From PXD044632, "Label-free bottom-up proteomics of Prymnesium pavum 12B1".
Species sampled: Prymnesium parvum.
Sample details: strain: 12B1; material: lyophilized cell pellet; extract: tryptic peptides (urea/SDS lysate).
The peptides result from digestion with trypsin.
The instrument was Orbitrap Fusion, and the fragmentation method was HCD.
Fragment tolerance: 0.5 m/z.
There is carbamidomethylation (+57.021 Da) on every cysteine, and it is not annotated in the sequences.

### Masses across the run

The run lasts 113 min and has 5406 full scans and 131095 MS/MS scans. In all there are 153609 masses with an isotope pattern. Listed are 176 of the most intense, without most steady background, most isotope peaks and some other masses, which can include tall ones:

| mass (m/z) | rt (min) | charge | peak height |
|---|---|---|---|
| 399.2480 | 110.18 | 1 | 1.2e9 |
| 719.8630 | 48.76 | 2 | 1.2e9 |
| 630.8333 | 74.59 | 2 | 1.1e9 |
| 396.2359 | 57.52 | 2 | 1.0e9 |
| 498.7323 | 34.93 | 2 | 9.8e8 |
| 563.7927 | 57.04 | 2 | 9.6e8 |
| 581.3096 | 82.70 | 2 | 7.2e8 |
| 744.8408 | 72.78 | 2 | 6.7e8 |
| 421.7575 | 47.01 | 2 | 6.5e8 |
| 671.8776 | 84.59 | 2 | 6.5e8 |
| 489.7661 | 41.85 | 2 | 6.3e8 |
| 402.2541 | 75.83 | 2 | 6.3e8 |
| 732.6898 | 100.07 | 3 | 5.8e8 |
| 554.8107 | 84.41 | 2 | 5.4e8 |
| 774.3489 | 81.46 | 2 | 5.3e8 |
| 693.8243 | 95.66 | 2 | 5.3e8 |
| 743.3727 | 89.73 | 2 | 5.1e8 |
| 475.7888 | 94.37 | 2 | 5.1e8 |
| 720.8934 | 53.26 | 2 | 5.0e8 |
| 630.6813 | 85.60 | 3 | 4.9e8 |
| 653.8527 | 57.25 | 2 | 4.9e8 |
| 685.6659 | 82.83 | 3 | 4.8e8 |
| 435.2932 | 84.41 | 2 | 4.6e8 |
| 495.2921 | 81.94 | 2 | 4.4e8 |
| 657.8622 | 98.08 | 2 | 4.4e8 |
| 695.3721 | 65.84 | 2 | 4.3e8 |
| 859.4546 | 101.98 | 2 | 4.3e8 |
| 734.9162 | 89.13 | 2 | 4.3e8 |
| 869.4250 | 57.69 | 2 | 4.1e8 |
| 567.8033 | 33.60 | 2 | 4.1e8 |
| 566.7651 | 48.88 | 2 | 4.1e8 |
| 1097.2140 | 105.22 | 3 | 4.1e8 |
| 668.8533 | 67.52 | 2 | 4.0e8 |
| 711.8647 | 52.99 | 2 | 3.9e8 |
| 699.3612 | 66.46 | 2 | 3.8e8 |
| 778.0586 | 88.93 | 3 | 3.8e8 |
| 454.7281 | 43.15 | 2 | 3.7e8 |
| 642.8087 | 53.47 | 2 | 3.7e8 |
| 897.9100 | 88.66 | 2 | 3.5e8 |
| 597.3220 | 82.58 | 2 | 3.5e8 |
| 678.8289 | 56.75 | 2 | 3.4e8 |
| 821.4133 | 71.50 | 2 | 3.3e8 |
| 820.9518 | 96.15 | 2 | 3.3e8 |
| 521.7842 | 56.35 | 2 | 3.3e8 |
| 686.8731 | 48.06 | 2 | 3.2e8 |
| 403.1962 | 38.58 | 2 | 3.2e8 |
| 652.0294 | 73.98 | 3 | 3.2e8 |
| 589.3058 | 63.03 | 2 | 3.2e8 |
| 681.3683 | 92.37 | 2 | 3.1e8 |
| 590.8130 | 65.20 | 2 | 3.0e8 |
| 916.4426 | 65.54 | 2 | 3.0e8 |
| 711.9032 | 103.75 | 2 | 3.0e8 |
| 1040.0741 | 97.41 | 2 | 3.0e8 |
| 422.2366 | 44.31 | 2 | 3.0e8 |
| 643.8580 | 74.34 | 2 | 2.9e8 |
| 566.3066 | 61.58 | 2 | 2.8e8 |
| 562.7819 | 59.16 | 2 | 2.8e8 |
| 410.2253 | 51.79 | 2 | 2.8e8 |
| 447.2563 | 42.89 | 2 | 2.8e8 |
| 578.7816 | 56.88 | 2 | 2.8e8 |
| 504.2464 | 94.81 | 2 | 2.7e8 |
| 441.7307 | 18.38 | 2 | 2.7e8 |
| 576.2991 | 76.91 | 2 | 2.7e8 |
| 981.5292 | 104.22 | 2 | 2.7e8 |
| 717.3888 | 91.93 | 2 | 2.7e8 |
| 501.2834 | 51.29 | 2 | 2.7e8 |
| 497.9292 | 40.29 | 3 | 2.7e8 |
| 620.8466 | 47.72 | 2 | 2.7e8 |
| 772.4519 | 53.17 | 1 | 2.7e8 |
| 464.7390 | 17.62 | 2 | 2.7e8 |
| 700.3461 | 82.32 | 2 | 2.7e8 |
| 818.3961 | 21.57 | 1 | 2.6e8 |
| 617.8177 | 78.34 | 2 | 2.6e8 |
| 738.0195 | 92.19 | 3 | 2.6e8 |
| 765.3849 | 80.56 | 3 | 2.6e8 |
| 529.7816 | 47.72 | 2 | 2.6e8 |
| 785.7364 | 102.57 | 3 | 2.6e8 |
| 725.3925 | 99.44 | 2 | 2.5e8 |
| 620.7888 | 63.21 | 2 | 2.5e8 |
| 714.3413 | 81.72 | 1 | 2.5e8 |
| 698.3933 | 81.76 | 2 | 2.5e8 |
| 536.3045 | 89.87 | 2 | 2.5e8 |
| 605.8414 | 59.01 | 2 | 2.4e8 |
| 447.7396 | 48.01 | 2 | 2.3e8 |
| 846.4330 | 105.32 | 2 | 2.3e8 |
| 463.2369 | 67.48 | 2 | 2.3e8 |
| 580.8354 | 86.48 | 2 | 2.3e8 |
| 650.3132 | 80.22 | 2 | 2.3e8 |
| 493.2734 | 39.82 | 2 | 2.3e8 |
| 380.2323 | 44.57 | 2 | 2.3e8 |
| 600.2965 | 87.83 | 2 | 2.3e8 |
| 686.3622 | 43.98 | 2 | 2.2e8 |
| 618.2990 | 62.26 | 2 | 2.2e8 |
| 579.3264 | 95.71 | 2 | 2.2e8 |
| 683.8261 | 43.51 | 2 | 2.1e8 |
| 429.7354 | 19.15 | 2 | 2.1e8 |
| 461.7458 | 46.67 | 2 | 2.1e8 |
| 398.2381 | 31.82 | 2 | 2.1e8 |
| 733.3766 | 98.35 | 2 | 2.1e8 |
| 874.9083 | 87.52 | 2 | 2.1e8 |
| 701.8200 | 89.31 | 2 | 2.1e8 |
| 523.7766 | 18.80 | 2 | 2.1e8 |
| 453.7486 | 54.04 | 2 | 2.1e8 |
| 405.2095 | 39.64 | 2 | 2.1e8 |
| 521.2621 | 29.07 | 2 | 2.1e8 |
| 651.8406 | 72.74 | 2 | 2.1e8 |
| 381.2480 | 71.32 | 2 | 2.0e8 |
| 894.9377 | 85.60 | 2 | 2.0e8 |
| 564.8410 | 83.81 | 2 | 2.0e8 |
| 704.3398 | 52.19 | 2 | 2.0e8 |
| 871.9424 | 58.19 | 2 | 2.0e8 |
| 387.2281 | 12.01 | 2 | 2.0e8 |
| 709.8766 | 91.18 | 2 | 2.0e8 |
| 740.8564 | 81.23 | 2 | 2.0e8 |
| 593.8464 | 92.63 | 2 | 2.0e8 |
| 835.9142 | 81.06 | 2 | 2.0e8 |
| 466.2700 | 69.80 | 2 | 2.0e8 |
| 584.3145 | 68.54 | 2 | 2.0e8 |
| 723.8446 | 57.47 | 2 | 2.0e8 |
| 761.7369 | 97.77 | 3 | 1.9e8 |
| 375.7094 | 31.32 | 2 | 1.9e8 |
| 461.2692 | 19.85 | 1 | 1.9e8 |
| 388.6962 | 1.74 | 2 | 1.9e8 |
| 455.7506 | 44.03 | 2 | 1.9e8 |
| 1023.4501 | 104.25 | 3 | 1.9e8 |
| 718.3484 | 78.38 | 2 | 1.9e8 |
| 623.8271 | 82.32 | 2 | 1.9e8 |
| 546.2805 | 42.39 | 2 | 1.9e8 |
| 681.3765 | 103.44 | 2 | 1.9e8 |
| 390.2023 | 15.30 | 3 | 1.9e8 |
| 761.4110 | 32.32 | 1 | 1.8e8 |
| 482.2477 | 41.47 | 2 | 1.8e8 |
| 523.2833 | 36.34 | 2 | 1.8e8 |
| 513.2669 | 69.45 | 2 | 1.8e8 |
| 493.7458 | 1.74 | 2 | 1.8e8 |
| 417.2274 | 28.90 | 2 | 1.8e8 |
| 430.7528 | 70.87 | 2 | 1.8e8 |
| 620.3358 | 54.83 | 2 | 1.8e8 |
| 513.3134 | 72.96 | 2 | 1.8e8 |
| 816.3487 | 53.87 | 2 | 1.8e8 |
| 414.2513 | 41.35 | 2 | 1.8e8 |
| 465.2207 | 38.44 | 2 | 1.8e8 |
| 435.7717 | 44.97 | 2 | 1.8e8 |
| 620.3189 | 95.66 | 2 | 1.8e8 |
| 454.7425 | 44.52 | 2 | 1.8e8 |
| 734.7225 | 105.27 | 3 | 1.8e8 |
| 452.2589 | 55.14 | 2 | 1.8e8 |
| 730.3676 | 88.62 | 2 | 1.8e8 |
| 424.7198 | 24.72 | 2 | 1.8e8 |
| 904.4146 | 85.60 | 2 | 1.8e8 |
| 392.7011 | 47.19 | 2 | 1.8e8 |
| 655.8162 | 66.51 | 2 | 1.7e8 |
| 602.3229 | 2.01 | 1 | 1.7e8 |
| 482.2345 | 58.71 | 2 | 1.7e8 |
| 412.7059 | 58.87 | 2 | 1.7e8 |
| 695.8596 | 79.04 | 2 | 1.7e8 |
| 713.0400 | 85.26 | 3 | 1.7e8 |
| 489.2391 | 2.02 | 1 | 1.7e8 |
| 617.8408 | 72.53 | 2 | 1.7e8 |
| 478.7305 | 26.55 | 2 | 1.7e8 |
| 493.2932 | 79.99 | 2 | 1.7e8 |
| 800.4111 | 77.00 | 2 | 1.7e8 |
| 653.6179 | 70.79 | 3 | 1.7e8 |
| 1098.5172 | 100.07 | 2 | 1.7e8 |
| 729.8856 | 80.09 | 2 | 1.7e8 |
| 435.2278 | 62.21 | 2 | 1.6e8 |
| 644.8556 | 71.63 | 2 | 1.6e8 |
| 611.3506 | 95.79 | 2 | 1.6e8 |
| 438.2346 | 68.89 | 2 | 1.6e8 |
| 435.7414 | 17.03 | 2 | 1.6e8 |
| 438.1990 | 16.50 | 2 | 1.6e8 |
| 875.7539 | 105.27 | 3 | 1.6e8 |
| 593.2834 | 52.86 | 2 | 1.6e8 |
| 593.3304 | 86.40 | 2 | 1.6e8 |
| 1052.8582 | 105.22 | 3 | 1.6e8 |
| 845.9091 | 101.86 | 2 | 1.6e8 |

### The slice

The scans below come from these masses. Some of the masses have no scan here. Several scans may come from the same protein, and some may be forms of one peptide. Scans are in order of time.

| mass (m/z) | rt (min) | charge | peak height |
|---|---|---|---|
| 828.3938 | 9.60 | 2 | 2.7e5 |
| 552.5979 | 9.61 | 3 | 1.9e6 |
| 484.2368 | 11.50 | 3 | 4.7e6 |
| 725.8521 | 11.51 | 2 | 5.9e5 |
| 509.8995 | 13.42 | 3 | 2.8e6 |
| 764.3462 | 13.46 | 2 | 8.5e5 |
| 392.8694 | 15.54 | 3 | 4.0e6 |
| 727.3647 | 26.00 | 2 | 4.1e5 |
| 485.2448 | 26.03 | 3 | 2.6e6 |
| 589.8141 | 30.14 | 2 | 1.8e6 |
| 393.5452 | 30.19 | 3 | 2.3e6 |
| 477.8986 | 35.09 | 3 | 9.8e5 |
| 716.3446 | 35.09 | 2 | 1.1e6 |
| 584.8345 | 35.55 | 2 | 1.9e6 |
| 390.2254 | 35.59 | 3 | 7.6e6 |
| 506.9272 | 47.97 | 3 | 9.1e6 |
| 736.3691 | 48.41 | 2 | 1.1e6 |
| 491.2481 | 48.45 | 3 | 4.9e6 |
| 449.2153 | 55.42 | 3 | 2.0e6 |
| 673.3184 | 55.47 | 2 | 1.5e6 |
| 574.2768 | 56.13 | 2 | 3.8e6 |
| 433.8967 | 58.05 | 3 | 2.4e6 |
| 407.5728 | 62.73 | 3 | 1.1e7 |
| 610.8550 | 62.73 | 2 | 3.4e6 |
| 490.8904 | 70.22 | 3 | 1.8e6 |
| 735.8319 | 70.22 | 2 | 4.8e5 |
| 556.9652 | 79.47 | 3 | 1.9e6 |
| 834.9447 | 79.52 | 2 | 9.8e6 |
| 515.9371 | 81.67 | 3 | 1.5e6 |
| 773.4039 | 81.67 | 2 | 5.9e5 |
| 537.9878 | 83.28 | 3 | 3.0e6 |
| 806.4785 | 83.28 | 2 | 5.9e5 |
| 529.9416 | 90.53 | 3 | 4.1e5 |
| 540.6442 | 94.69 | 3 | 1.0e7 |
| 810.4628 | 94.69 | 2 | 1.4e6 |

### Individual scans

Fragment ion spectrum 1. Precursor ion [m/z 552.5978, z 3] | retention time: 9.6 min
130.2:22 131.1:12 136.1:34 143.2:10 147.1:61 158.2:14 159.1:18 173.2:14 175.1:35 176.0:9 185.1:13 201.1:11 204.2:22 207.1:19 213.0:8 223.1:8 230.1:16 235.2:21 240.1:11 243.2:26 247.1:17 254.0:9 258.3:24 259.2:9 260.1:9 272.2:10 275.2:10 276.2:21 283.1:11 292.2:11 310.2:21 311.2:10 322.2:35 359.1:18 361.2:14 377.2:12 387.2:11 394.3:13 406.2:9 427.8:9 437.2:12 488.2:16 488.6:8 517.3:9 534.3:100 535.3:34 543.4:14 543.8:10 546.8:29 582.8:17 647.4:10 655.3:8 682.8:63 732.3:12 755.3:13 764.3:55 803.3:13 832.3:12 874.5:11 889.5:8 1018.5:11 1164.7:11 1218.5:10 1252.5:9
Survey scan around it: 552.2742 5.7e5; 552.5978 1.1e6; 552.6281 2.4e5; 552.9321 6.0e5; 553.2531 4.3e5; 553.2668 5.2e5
Match: KYAESTANRTEEEK [very strong]
Protein: Pyruvate phosphate dikinase AMP/ATP-binding domain-containing protein (AB1Y20_016563, A0AB34IA73)
Marked peaks: y1 at 147.1; y2 at 276.2; y4 at 534.3; y10 at 1164.7; y10++ at 582.8; y11++ at 647.4; y12++ at 682.8; y13++ at 764.3; b2 at 292.2; y2-H2O at 258.3; y3-H2O at 387.2; y4-NH3 at 517.3; b2-NH3 at 275.2; b13++ or y13-H2O++ at 755.3; parent-H2O+++ at 546.8; imm. Y at 136.1; y4 iso1 at 535.3

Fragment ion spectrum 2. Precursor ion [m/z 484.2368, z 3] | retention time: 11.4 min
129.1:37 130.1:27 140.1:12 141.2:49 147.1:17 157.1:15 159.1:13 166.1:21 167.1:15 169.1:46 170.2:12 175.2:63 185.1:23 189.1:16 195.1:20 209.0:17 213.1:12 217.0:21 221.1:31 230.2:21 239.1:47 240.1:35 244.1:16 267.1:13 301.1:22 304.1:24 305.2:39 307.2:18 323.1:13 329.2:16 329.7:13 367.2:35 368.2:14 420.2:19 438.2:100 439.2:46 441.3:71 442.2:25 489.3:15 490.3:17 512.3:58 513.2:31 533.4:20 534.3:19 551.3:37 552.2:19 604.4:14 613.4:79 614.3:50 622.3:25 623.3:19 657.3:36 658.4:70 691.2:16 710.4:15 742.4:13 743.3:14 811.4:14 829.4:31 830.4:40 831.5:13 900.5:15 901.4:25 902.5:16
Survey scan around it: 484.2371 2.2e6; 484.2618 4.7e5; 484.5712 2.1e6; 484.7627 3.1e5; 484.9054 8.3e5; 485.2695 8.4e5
Match: HTQALASETAHER [very strong]
Protein: Pyruvate phosphate dikinase AMP/ATP-binding domain-containing protein (AB1Y20_016563, A0AB34IA73)
Marked peaks: y1 at 175.2; y2 at 304.1; y3 at 441.3; y4 at 512.3; y5 at 613.4; y5++ at 307.2; y6 at 742.4; y7 at 829.4; y8 at 900.5; y8+++ at 301.1; y12++ at 657.3; b2 at 239.1; b3 at 367.2; b4 at 438.2; b5 at 551.3; b6 at 622.3; y1-H2O at 157.1; b6-H2O at 604.4; b2-H2O or y3++ at 221.1; b4-H2O or b8++ at 420.2; y3 iso1 at 442.2

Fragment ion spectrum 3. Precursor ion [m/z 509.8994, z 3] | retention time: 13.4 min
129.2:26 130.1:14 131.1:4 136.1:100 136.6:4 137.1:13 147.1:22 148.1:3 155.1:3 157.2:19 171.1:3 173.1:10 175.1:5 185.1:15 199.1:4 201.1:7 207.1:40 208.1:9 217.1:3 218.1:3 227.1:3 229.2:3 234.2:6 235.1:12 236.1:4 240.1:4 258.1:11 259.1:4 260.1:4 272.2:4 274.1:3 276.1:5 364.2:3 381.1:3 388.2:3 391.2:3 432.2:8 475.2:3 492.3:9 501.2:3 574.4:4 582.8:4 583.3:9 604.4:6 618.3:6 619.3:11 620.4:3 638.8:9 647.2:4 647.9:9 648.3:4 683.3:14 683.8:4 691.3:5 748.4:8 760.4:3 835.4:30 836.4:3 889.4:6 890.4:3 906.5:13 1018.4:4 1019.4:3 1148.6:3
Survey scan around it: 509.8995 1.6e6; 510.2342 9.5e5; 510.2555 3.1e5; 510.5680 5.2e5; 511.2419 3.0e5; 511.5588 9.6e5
Compared with scan 1, the neutral mass is about 128.10 Da lighter. The peaks in common include scan 1's y1, y2, y10++, y11++ and y12++.
Match: YAESTANRTEEEK [strong]
Protein: Pyruvate phosphate dikinase AMP/ATP-binding domain-containing protein (AB1Y20_016563, A0AB34IA73)
Marked peaks: y1 at 147.1; y2 at 276.1; y10++ at 582.8; y11++ at 647.2; y12++ at 683.3; b2 at 235.1; b3 at 364.2; b12++ at 691.3; y1-H2O at 129.2; y2-H2O at 258.1; b2-H2O at 217.1; a2 at 207.1; imm. Y at 136.1

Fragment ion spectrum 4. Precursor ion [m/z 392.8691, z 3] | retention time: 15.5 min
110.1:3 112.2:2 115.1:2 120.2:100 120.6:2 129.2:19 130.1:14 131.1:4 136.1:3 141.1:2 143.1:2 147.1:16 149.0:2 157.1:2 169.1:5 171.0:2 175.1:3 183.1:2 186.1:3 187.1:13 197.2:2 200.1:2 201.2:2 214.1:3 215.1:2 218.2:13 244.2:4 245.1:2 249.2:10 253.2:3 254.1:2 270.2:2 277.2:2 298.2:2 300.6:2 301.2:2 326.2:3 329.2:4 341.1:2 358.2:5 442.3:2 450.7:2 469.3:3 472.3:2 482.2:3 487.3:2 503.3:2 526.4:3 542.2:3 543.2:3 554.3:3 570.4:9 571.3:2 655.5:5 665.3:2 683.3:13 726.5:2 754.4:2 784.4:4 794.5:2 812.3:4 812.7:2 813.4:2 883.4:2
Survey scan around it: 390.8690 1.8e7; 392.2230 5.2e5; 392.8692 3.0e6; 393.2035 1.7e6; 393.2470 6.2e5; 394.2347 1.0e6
Match: unknown

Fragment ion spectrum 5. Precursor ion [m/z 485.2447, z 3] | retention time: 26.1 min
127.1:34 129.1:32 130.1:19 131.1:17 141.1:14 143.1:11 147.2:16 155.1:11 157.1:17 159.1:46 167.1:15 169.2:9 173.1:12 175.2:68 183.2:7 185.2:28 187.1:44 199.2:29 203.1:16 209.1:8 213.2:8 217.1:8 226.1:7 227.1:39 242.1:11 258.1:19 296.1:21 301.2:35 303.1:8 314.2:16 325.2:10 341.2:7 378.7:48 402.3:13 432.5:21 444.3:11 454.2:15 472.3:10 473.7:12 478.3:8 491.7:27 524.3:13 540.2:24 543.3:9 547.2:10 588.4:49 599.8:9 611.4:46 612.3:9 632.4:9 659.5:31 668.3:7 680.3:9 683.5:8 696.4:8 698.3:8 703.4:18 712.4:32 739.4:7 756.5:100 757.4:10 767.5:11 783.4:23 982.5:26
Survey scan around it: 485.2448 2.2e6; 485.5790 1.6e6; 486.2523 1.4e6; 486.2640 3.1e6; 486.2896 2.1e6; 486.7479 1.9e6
Match: TGPSEPEPAGEVKR [very strong]
Protein: RanBD1 domain-containing protein (AB1Y20_021016, A0AB34JL32)
Marked peaks: y1 at 175.2; y2 at 303.1; y3 at 402.3; y5 at 588.4; y6 at 659.5; y7 at 756.5; y7++ at 378.7; y9 at 982.5; y9++ at 491.7; y11++ at 599.8; b2 at 159.1; b5 at 472.3; b7 at 698.3; y1-H2O at 157.1; y7-NH3 at 739.4; b2-H2O at 141.1; b4-H2O at 325.2; b5-H2O at 454.2; b7-H2O at 680.3; a5 at 444.3; y7 iso1 at 757.4

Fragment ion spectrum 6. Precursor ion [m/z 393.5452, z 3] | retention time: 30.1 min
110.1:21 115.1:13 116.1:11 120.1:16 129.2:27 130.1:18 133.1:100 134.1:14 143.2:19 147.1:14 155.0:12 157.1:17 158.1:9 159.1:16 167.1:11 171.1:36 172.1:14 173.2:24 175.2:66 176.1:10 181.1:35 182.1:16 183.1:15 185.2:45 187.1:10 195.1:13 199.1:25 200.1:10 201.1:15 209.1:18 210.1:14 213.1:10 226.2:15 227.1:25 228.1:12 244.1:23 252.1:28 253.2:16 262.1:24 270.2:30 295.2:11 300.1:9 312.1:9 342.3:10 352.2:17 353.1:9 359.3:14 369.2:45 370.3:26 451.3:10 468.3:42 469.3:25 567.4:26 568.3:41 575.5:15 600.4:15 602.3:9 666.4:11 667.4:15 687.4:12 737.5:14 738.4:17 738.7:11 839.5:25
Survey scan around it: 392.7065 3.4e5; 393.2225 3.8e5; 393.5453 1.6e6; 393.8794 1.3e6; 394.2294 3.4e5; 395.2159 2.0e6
Match: DQPTAVVVGHR [very strong]
Protein: cGMP-dependent protein kinase (AB1Y20_012674, A0AB34ILH4)
Marked peaks: y1 at 175.2; y3 at 369.2; y3++ at 185.2; y4 at 468.3; y5 at 567.4; y6 at 666.4; y7 at 737.5; b2 at 244.1; b3++ at 171.1; y2-NH3 at 295.2; y3-NH3 at 352.2; b2-NH3 at 227.1; imm. H at 110.1

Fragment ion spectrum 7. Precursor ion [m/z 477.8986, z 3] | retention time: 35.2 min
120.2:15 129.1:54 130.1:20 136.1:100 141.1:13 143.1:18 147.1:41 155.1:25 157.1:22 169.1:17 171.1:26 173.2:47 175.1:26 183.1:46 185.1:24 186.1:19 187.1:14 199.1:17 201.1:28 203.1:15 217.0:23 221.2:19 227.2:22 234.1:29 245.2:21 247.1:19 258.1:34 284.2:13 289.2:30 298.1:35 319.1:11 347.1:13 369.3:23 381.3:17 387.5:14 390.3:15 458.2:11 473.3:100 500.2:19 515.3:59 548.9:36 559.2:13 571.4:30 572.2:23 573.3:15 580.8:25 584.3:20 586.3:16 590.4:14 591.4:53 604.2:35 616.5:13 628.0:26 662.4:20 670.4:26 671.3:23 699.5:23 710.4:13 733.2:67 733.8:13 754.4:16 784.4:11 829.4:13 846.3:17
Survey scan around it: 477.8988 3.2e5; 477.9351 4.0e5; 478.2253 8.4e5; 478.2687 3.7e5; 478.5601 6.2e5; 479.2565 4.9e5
Match: RSNDMELAPEAAK [very strong]
Protein: Pyruvate phosphate dikinase AMP/ATP-binding domain-containing protein (AB1Y20_016563, A0AB34IA73)
Marked peaks: y1 at 147.1; y3 at 289.2; y5 at 515.3; y5++ at 258.1; y6 at 586.3; b4 at 473.3; b5 at 604.2; b6 at 733.2; b7 at 846.3; y2-NH3 at 201.1; y1-H2O or a1 at 129.1

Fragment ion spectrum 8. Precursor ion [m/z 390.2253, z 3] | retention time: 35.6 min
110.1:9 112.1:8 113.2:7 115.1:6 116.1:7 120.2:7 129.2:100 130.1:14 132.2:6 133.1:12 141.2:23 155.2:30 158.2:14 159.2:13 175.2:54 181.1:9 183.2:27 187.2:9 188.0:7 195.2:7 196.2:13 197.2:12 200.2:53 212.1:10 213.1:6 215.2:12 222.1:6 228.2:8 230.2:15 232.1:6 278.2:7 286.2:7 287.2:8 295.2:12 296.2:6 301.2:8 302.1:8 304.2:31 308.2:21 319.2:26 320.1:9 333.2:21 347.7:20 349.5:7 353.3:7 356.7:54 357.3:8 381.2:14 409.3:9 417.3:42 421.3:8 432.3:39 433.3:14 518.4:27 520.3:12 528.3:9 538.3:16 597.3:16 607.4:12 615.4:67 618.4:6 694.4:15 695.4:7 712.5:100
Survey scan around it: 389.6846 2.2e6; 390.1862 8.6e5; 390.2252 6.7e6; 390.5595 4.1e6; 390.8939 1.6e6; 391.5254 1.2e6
Match: NLTKPPTIER [very strong]
Protein: Pyruvate phosphate dikinase AMP/ATP-binding domain-containing protein (AB1Y20_016563, A0AB34IA73)
Marked peaks: y1 at 175.2; y2 at 304.2; y3 at 417.3; y4 at 518.4; y5 at 615.4; y5++ at 308.2; y6 at 712.5; y6++ at 356.7; b2 at 228.2; y2-H2O at 286.2; y2-NH3 at 287.2; a2 at 200.2; a3 at 301.2

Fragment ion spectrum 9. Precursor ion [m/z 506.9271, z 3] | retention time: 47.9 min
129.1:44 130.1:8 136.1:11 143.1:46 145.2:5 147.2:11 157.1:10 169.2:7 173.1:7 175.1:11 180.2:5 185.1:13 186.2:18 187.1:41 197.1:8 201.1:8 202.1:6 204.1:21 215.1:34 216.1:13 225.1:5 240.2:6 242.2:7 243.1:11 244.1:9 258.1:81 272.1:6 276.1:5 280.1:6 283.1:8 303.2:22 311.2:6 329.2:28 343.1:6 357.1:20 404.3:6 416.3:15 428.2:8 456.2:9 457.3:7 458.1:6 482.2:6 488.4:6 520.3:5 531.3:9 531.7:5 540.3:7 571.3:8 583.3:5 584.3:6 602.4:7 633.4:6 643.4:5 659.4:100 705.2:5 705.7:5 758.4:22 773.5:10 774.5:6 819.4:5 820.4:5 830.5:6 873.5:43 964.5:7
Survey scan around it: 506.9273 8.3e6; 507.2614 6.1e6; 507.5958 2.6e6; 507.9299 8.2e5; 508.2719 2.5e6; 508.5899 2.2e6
Match: not identified

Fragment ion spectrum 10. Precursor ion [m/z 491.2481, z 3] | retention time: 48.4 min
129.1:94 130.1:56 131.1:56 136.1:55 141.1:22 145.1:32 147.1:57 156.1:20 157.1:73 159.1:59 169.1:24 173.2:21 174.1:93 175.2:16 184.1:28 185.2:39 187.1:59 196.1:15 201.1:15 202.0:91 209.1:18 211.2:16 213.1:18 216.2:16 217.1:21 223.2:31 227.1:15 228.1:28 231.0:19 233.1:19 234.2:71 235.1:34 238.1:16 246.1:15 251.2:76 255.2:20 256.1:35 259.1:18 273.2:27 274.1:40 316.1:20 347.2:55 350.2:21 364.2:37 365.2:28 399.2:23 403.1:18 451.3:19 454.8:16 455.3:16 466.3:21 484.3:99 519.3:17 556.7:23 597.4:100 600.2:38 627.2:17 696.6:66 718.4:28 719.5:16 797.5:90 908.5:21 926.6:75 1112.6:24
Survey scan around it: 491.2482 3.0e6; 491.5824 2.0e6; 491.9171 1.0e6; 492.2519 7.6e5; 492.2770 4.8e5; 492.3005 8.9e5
Match: NSASGEETVLHLSK [very strong]
Protein: eRF1/Pelota-like N-terminal domain-containing protein (AB1Y20_017421, A0AB34JM44)
Marked peaks: y1 at 147.1; y2 at 234.2; y3 at 347.2; y4 at 484.3; y5 at 597.4; y6 at 696.6; y7 at 797.5; y8 at 926.6; y10 at 1112.6; y10++ at 556.7; y11++ at 600.2; b2 at 202.0; b3 at 273.2; b5++ at 209.1; y1-H2O at 129.1; y2-H2O at 216.2; y2-NH3 at 217.1; y4-H2O at 466.3; y8-H2O at 908.5; y8-H2O++ at 454.8; y9-H2O++ at 519.3; b2-H2O at 184.1; b3-H2O at 255.2; b3-NH3 at 256.1; a2 at 174.1; b5-H2O or y7++ at 399.2

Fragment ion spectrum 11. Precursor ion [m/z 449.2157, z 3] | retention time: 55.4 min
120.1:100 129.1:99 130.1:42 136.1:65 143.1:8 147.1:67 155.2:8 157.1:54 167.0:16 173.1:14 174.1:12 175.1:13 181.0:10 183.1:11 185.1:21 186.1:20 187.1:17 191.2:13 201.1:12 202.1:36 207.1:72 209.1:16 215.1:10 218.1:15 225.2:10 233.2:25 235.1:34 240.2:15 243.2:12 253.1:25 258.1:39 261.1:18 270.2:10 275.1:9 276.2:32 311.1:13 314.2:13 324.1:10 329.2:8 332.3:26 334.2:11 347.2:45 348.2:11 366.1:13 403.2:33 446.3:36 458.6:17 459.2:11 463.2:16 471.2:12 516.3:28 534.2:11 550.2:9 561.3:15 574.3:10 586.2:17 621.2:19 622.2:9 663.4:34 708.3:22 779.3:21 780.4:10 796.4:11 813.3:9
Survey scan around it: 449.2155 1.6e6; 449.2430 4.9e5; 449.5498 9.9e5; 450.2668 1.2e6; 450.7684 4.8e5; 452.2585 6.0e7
Match: SNLDHAFDVAEK [very strong]
Protein: Calmodulin (AB1Y20_018099, A0AB34JND5)
Marked peaks: y1 at 147.1; y2 at 276.2; y3 at 347.2; y4 at 446.3; y5 at 561.3; y6 at 708.3; y7 at 779.3; y8++ at 459.2; y9++ at 516.3; b2 at 202.1; y1-H2O at 129.1; y3-H2O at 329.2; b5-NH3 at 550.2; imm. F at 120.1; y7 iso1 at 780.4

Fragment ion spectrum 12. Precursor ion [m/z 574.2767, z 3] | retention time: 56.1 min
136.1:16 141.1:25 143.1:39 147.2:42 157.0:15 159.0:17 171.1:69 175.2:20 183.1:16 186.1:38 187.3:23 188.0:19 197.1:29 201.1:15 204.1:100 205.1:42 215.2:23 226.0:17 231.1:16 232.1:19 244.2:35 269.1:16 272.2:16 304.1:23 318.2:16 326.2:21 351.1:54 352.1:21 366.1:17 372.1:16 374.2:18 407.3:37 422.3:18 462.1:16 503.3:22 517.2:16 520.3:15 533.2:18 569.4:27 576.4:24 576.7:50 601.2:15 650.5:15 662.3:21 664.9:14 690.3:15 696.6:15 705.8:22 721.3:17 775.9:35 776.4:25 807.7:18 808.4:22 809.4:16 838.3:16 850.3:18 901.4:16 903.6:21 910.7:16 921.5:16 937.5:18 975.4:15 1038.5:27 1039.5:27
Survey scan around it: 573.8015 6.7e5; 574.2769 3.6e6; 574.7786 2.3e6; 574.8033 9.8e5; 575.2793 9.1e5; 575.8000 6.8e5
Match: none found

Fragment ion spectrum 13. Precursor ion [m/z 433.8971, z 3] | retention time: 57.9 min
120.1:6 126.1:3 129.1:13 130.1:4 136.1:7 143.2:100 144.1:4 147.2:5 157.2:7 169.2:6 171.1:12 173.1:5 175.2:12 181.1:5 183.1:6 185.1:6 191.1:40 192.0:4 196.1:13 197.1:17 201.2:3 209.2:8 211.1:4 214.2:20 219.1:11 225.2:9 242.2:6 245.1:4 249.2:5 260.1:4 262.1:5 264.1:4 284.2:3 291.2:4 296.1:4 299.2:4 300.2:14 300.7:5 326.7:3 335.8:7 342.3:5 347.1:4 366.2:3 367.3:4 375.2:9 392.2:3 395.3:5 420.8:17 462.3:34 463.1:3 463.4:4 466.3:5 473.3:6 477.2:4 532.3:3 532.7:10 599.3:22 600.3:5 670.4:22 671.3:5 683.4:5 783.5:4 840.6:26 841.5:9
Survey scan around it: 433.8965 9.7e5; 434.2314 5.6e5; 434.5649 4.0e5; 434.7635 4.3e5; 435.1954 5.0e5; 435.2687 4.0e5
Match: SMQIGLAHSLSR [very strong]
Protein: Nop domain-containing protein (AB1Y20_007732, A0AB34IZR4)
Marked peaks: y1 at 175.2; y3 at 375.2; y4 at 462.3; y5 at 599.3; y5++ at 300.2; y6 at 670.4; y6++ at 335.8; y7 at 783.5; y7++ at 392.2; y8 at 840.6; y8++ at 420.8; b2 at 219.1; b3 at 347.1; y2-NH3 at 245.1; a2 at 191.1; y4 iso1 at 463.1; y5 iso1 at 600.3; y6 iso1 at 671.3; y8 iso1 at 841.5

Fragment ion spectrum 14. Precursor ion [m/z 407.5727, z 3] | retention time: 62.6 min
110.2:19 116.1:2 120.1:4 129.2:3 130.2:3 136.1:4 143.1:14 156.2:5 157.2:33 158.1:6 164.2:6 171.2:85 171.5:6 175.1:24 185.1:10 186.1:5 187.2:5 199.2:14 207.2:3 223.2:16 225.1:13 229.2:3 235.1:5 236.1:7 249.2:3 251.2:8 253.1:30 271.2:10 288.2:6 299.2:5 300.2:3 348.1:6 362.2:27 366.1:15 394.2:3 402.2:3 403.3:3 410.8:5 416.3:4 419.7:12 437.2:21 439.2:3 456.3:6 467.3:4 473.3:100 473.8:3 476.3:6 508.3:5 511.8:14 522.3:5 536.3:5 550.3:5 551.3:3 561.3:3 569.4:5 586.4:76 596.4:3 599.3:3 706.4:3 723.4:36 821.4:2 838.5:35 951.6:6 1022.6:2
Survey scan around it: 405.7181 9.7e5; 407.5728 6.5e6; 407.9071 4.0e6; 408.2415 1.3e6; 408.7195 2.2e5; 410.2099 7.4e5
Match: VVALDHIGQIR [very strong]
Protein: Uncharacterized protein (AB1Y20_010594, A0AB34IRV4)
Marked peaks: y1 at 175.1; y2 at 288.2; y3 at 416.3; y4 at 473.3; y5 at 586.4; y6 at 723.4; y6++ at 362.2; y7 at 838.5; y7++ at 419.7; y8 at 951.6; y8++ at 476.3; y9 at 1022.6; y9++ at 511.8; y10++ at 561.3; b2 at 199.2; b8++ at 403.3; y1-H2O at 157.2; y2-NH3 at 271.2; y4-NH3 at 456.3; y5-NH3 at 569.4; y6-NH3 at 706.4; y7-NH3 at 821.4; a2 at 171.2; imm. H at 110.2

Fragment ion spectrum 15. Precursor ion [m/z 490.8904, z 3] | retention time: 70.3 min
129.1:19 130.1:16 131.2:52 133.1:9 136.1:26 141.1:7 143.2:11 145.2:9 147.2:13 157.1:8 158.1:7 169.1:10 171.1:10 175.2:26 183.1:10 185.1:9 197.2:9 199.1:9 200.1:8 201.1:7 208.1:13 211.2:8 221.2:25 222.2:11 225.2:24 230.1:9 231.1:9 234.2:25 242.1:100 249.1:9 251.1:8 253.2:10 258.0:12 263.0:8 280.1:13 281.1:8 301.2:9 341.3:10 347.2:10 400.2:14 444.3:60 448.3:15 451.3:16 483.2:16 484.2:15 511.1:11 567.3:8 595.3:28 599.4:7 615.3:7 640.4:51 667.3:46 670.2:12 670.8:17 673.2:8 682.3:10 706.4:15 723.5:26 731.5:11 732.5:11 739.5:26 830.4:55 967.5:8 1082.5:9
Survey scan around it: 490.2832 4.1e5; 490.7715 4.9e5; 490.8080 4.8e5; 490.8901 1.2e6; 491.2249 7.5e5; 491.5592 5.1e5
Match: LQFDHYSEFER [very strong]
Protein: Serine/threonine-protein phosphatase (AB1Y20_007854, A0AB34IUW8)
Marked peaks: y1 at 175.2; y3 at 451.3; y5 at 667.3; y6 at 830.4; y7 at 967.5; y8 at 1082.5; y9++ at 615.3; b2 at 242.1; y1-H2O at 157.1; b2-NH3 at 225.2; imm. Y at 136.1

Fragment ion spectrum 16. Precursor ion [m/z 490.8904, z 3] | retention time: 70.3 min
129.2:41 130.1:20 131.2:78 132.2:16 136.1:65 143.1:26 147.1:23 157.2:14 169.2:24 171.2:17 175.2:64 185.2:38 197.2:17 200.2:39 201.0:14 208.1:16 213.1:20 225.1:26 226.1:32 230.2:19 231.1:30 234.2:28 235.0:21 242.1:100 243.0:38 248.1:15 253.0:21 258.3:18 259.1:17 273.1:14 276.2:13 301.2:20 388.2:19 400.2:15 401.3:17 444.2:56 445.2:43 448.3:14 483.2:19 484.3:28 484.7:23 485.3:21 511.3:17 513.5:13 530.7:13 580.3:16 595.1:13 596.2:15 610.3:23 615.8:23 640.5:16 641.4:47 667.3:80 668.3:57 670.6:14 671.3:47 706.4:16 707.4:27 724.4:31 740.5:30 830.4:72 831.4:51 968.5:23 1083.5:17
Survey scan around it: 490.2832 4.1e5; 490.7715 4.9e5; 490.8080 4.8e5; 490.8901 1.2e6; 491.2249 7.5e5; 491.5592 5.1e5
Same precursor as scan 15 and at about the same time. The peaks in common include that scan's b2, y1, y5, y6 and y9++.
Match: LQFDHYSEFER [very strong]
Protein: Serine/threonine-protein phosphatase (AB1Y20_007854, A0AB34IUW8)
Marked peaks: y1 at 175.2; y4 at 580.3; y5 at 667.3; y6 at 830.4; y7++ at 484.3; y9++ at 615.8; b2 at 242.1; b5 at 641.4; y1-H2O at 157.2; b2-NH3 at 225.1; imm. Y at 136.1

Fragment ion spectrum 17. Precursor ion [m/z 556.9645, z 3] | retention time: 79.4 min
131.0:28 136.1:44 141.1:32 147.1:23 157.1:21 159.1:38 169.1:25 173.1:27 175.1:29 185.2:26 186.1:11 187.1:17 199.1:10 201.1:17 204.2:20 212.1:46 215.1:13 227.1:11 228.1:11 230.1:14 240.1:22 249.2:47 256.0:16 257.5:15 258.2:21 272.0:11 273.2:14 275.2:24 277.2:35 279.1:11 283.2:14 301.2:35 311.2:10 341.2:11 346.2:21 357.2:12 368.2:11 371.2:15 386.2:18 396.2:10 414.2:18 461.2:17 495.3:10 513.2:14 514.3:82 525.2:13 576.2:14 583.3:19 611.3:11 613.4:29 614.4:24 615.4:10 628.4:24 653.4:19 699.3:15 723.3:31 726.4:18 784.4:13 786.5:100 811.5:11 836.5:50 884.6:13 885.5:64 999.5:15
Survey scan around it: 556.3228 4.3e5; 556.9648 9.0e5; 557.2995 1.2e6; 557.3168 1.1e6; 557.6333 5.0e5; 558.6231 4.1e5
Match: GTAAIEQIVSANPAAAGK [very strong]
Protein: Protochlorophyllide reductase (AB1Y20_013584, A0AB34IG08)
Marked peaks: y1 at 147.1; y2 at 204.2; y3 at 275.2; y4 at 346.2; y6 at 514.3; y7 at 628.4; y8 at 699.3; y9 at 786.5; y10 at 885.5; b2 at 159.1; b3 at 230.1; b4 at 301.2; b5 at 414.2; b8 at 784.4; y2-NH3 at 187.1; y7-NH3 at 611.3; b2-H2O at 141.1; b3-H2O at 212.1; a2 at 131.0; a4 at 273.2; b7-H2O or b14-H2O++ at 653.4

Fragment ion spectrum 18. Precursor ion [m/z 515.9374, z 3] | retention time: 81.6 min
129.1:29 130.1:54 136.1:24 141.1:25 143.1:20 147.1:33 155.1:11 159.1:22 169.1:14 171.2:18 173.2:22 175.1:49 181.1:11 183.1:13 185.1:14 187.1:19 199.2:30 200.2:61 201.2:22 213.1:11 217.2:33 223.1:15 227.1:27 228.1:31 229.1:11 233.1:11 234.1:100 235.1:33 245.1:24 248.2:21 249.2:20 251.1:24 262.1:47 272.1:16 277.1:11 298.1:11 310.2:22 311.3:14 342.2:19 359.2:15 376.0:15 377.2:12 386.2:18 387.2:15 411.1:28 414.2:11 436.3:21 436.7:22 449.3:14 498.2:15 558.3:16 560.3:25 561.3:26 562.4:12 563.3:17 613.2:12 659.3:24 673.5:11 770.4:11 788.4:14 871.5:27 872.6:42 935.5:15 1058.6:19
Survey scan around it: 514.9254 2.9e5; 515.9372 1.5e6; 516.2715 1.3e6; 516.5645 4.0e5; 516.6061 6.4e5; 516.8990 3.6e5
Match: NFNLGEPTIHIYK [very strong]
Protein: RRM domain-containing protein (AB1Y20_016553, A0AB34IBY3)
Marked peaks: y1 at 147.1; y2 at 310.2; y4 at 560.3; y5 at 673.5; y7 at 871.5; y7++ at 436.3; b2 at 262.1; b3 at 376.0; y1-H2O at 129.1; y1-NH3 at 130.1; b3-NH3 at 359.2; a2 at 234.1; b2-NH3 or b4++ at 245.1; imm. Y at 136.1

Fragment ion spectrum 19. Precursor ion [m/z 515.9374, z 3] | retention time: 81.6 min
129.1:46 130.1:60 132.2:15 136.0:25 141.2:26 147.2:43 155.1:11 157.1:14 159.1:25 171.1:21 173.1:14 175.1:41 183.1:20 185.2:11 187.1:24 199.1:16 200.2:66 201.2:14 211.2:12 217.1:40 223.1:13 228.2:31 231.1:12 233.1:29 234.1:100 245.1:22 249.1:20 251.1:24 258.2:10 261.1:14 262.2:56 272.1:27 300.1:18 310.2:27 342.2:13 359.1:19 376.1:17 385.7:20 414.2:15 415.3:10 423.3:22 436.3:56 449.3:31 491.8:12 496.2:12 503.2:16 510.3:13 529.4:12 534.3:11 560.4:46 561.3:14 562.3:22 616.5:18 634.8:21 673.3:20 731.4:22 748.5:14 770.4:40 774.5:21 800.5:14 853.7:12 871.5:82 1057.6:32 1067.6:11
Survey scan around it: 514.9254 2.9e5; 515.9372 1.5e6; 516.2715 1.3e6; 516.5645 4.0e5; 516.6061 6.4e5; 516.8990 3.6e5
The same precursor as scan 18 and at about the same time. Shared peaks include scan 18's b2, b3, y1, y2, y4, y5, y7 and y7++.
Match: NFNLGEPTIHIYK [very strong]
Protein: RRM domain-containing protein (AB1Y20_016553, A0AB34IBY3)
Marked peaks: y1 at 147.2; y2 at 310.2; y3 at 423.3; y4 at 560.4; y5 at 673.3; y6 at 774.5; y7 at 871.5; y7++ at 436.3; y9 at 1057.6; b2 at 262.2; b3 at 376.1; b10++ at 562.3; y1-H2O at 129.1; a2 at 234.1; y9++ or b5-NH3 at 529.4; parent-H2O+++ at 510.3; imm. Y at 136.0; y4 iso1 at 561.3

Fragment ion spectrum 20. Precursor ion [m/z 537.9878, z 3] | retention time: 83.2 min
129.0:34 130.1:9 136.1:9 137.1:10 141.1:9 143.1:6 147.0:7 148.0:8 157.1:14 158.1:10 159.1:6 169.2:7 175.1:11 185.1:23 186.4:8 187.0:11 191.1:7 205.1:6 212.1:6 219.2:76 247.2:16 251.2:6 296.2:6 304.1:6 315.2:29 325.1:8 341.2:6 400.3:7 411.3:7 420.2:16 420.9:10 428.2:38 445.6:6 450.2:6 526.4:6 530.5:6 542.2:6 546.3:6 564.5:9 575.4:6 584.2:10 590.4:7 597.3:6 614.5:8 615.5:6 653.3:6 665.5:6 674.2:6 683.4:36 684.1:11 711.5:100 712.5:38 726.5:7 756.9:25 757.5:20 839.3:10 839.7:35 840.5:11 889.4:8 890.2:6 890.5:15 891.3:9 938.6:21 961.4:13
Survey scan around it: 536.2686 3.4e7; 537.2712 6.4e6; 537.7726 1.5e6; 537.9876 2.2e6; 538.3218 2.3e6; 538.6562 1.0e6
Match: VFGEQLVKPGGIIVR [very strong]
Protein: Large ribosomal subunit protein bL27c (AB1Y20_014305, A0AB34IEK9)
Marked peaks: y1 at 175.1; y6 at 614.5; y7 at 711.5; y8 at 839.7; y8++ at 420.2; y9 at 938.6; y10++ at 526.4; y11++ at 590.4; y13++ at 683.4; y14++ at 756.9; b2 at 247.2; b3 at 304.1; y1-H2O at 157.1; a2 at 219.2; y7 iso1 at 712.5; y8 iso1 at 840.5

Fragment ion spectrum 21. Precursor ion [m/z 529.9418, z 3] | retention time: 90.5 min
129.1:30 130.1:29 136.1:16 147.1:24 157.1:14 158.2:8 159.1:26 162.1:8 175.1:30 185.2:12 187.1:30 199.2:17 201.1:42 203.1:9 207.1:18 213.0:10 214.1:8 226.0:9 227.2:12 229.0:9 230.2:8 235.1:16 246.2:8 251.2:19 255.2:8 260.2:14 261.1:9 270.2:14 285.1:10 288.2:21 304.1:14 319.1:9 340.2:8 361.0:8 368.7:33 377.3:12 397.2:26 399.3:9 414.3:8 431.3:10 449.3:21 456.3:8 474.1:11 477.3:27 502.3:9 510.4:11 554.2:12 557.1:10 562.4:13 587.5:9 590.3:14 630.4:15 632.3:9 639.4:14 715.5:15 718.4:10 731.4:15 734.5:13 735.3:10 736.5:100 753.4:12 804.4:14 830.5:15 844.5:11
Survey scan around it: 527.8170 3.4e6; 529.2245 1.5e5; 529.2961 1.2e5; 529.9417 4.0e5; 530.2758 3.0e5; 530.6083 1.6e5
Match: FSSM(ox)LNGVPELHLK [very strong]
Protein: Ribosomal subunit interface protein (AB1Y20_003707, A0AB34J4M6)
Marked peaks: y1 at 147.1; y2 at 260.2; y3 at 397.2; y4 at 510.4; y5 at 639.4; y6 at 736.5; b2 at 235.1; b7 at 753.4; b7++ at 377.3; y1-H2O at 129.1; y6-H2O at 718.4; b3-H2O at 304.1; a2 at 207.1

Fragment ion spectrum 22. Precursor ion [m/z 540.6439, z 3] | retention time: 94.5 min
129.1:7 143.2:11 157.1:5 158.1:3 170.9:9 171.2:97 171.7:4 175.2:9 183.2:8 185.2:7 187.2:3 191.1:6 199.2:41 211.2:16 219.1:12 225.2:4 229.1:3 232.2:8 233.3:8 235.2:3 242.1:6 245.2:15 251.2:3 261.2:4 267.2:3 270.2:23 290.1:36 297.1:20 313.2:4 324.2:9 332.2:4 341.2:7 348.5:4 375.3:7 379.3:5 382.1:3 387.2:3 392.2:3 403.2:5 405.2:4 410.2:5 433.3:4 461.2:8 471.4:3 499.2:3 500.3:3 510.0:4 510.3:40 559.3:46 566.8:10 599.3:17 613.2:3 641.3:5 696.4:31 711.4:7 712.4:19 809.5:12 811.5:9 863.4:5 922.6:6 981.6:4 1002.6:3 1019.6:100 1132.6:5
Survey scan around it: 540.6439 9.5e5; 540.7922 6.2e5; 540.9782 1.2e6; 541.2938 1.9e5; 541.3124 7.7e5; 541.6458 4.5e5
Match: VVAAFLPLLHPTEGR [very strong]
Protein: Protochlorophyllide reductase (AB1Y20_013584, A0AB34IG08)
Marked peaks: y1 at 175.2; y2 at 232.2; y5 at 559.3; y6 at 696.4; y7 at 809.5; y7++ at 405.2; y8 at 922.6; y9 at 1019.6; y9++ at 510.3; y10 at 1132.6; y10++ at 566.8; y13++ at 711.4; b2 at 199.2; b3 at 270.2; b4 at 341.2; b8 at 811.5; y1-H2O at 157.1; y9-NH3 at 1002.6; b4-NH3 at 324.2; a2 at 171.2; a4 at 313.2

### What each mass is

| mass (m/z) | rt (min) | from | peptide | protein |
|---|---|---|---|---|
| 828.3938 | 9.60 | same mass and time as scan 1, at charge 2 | KYAESTANRTEEEK | Pyruvate phosphate dikinase AMP/ATP-binding domain-containing protein (A0AB34IA73) |
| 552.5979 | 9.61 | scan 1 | KYAESTANRTEEEK | Pyruvate phosphate dikinase AMP/ATP-binding domain-containing protein (A0AB34IA73) |
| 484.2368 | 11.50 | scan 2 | HTQALASETAHER | Pyruvate phosphate dikinase AMP/ATP-binding domain-containing protein (A0AB34IA73) |
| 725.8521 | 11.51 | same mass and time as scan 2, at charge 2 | HTQALASETAHER | Pyruvate phosphate dikinase AMP/ATP-binding domain-containing protein (A0AB34IA73) |
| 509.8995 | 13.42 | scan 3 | YAESTANRTEEEK | Pyruvate phosphate dikinase AMP/ATP-binding domain-containing protein (A0AB34IA73) |
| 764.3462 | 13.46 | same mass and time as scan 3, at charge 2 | YAESTANRTEEEK | Pyruvate phosphate dikinase AMP/ATP-binding domain-containing protein (A0AB34IA73) |
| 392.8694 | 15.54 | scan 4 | unknown | - |
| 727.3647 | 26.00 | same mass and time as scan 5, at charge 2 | TGPSEPEPAGEVKR | RanBD1 domain-containing protein (A0AB34JL32) |
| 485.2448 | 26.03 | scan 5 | TGPSEPEPAGEVKR | RanBD1 domain-containing protein (A0AB34JL32) |
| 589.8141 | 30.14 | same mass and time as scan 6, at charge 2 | DQPTAVVVGHR | cGMP-dependent protein kinase (A0AB34ILH4) |
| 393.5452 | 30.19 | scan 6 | DQPTAVVVGHR | cGMP-dependent protein kinase (A0AB34ILH4) |
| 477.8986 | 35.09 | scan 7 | RSNDMELAPEAAK | Pyruvate phosphate dikinase AMP/ATP-binding domain-containing protein (A0AB34IA73) |
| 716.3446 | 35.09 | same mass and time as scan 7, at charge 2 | RSNDMELAPEAAK | Pyruvate phosphate dikinase AMP/ATP-binding domain-containing protein (A0AB34IA73) |
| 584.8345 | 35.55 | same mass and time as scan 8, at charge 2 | NLTKPPTIER | Pyruvate phosphate dikinase AMP/ATP-binding domain-containing protein (A0AB34IA73) |
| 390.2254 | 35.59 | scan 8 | NLTKPPTIER | Pyruvate phosphate dikinase AMP/ATP-binding domain-containing protein (A0AB34IA73) |
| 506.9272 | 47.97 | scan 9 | unknown | - |
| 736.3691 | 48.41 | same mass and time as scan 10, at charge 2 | NSASGEETVLHLSK | eRF1/Pelota-like N-terminal domain-containing protein (A0AB34JM44) |
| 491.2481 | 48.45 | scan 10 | NSASGEETVLHLSK | eRF1/Pelota-like N-terminal domain-containing protein (A0AB34JM44) |
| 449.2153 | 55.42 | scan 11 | SNLDHAFDVAEK | Calmodulin (A0AB34JND5) |
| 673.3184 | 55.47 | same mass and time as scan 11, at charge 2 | SNLDHAFDVAEK | Calmodulin (A0AB34JND5) |
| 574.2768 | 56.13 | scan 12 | unknown | - |
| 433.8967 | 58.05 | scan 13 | SMQIGLAHSLSR | Nop domain-containing protein (A0AB34IZR4) |
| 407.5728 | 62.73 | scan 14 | VVALDHIGQIR | Uncharacterized protein (A0AB34IRV4) |
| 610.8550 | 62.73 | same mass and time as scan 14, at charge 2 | VVALDHIGQIR | Uncharacterized protein (A0AB34IRV4) |
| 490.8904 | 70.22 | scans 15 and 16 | LQFDHYSEFER | Serine/threonine-protein phosphatase (A0AB34IUW8) |
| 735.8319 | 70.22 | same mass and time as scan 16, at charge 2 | LQFDHYSEFER | Serine/threonine-protein phosphatase (A0AB34IUW8) |
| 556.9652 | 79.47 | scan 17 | GTAAIEQIVSANPAAAGK | Protochlorophyllide reductase (A0AB34IG08) |
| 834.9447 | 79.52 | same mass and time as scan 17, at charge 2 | GTAAIEQIVSANPAAAGK | Protochlorophyllide reductase (A0AB34IG08) |
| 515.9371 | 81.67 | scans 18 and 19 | NFNLGEPTIHIYK | RRM domain-containing protein (A0AB34IBY3) |
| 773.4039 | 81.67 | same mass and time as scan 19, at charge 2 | NFNLGEPTIHIYK | RRM domain-containing protein (A0AB34IBY3) |
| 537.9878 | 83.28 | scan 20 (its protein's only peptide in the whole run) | VFGEQLVKPGGIIVR | Large ribosomal subunit protein bL27c (A0AB34IEK9) (rests on one peptide) |
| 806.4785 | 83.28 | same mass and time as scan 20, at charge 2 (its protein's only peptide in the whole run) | VFGEQLVKPGGIIVR | Large ribosomal subunit protein bL27c (A0AB34IEK9) (rests on one peptide) |
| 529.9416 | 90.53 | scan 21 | FSSM(ox)LNGVPELHLK | Ribosomal subunit interface protein (A0AB34J4M6) |
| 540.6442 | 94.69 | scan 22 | VVAAFLPLLHPTEGR | Protochlorophyllide reductase (A0AB34IG08) |
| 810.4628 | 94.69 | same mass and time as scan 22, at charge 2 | VVAAFLPLLHPTEGR | Protochlorophyllide reductase (A0AB34IG08) |

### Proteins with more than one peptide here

- Scans 1, 2, 3, 7 and 8: 5 peptides of Pyruvate phosphate dikinase AMP/ATP-binding domain-containing protein (AB1Y20_016563, A0AB34IA73). These scans cover residues 109-118, 275-287, 668-681 and 790-802 of its 1113 residues.
- Scans 17 and 22: 2 peptides of Protochlorophyllide reductase (AB1Y20_013584, A0AB34IG08). These scans cover residues 25-42 and 103-117 of its 266 residues.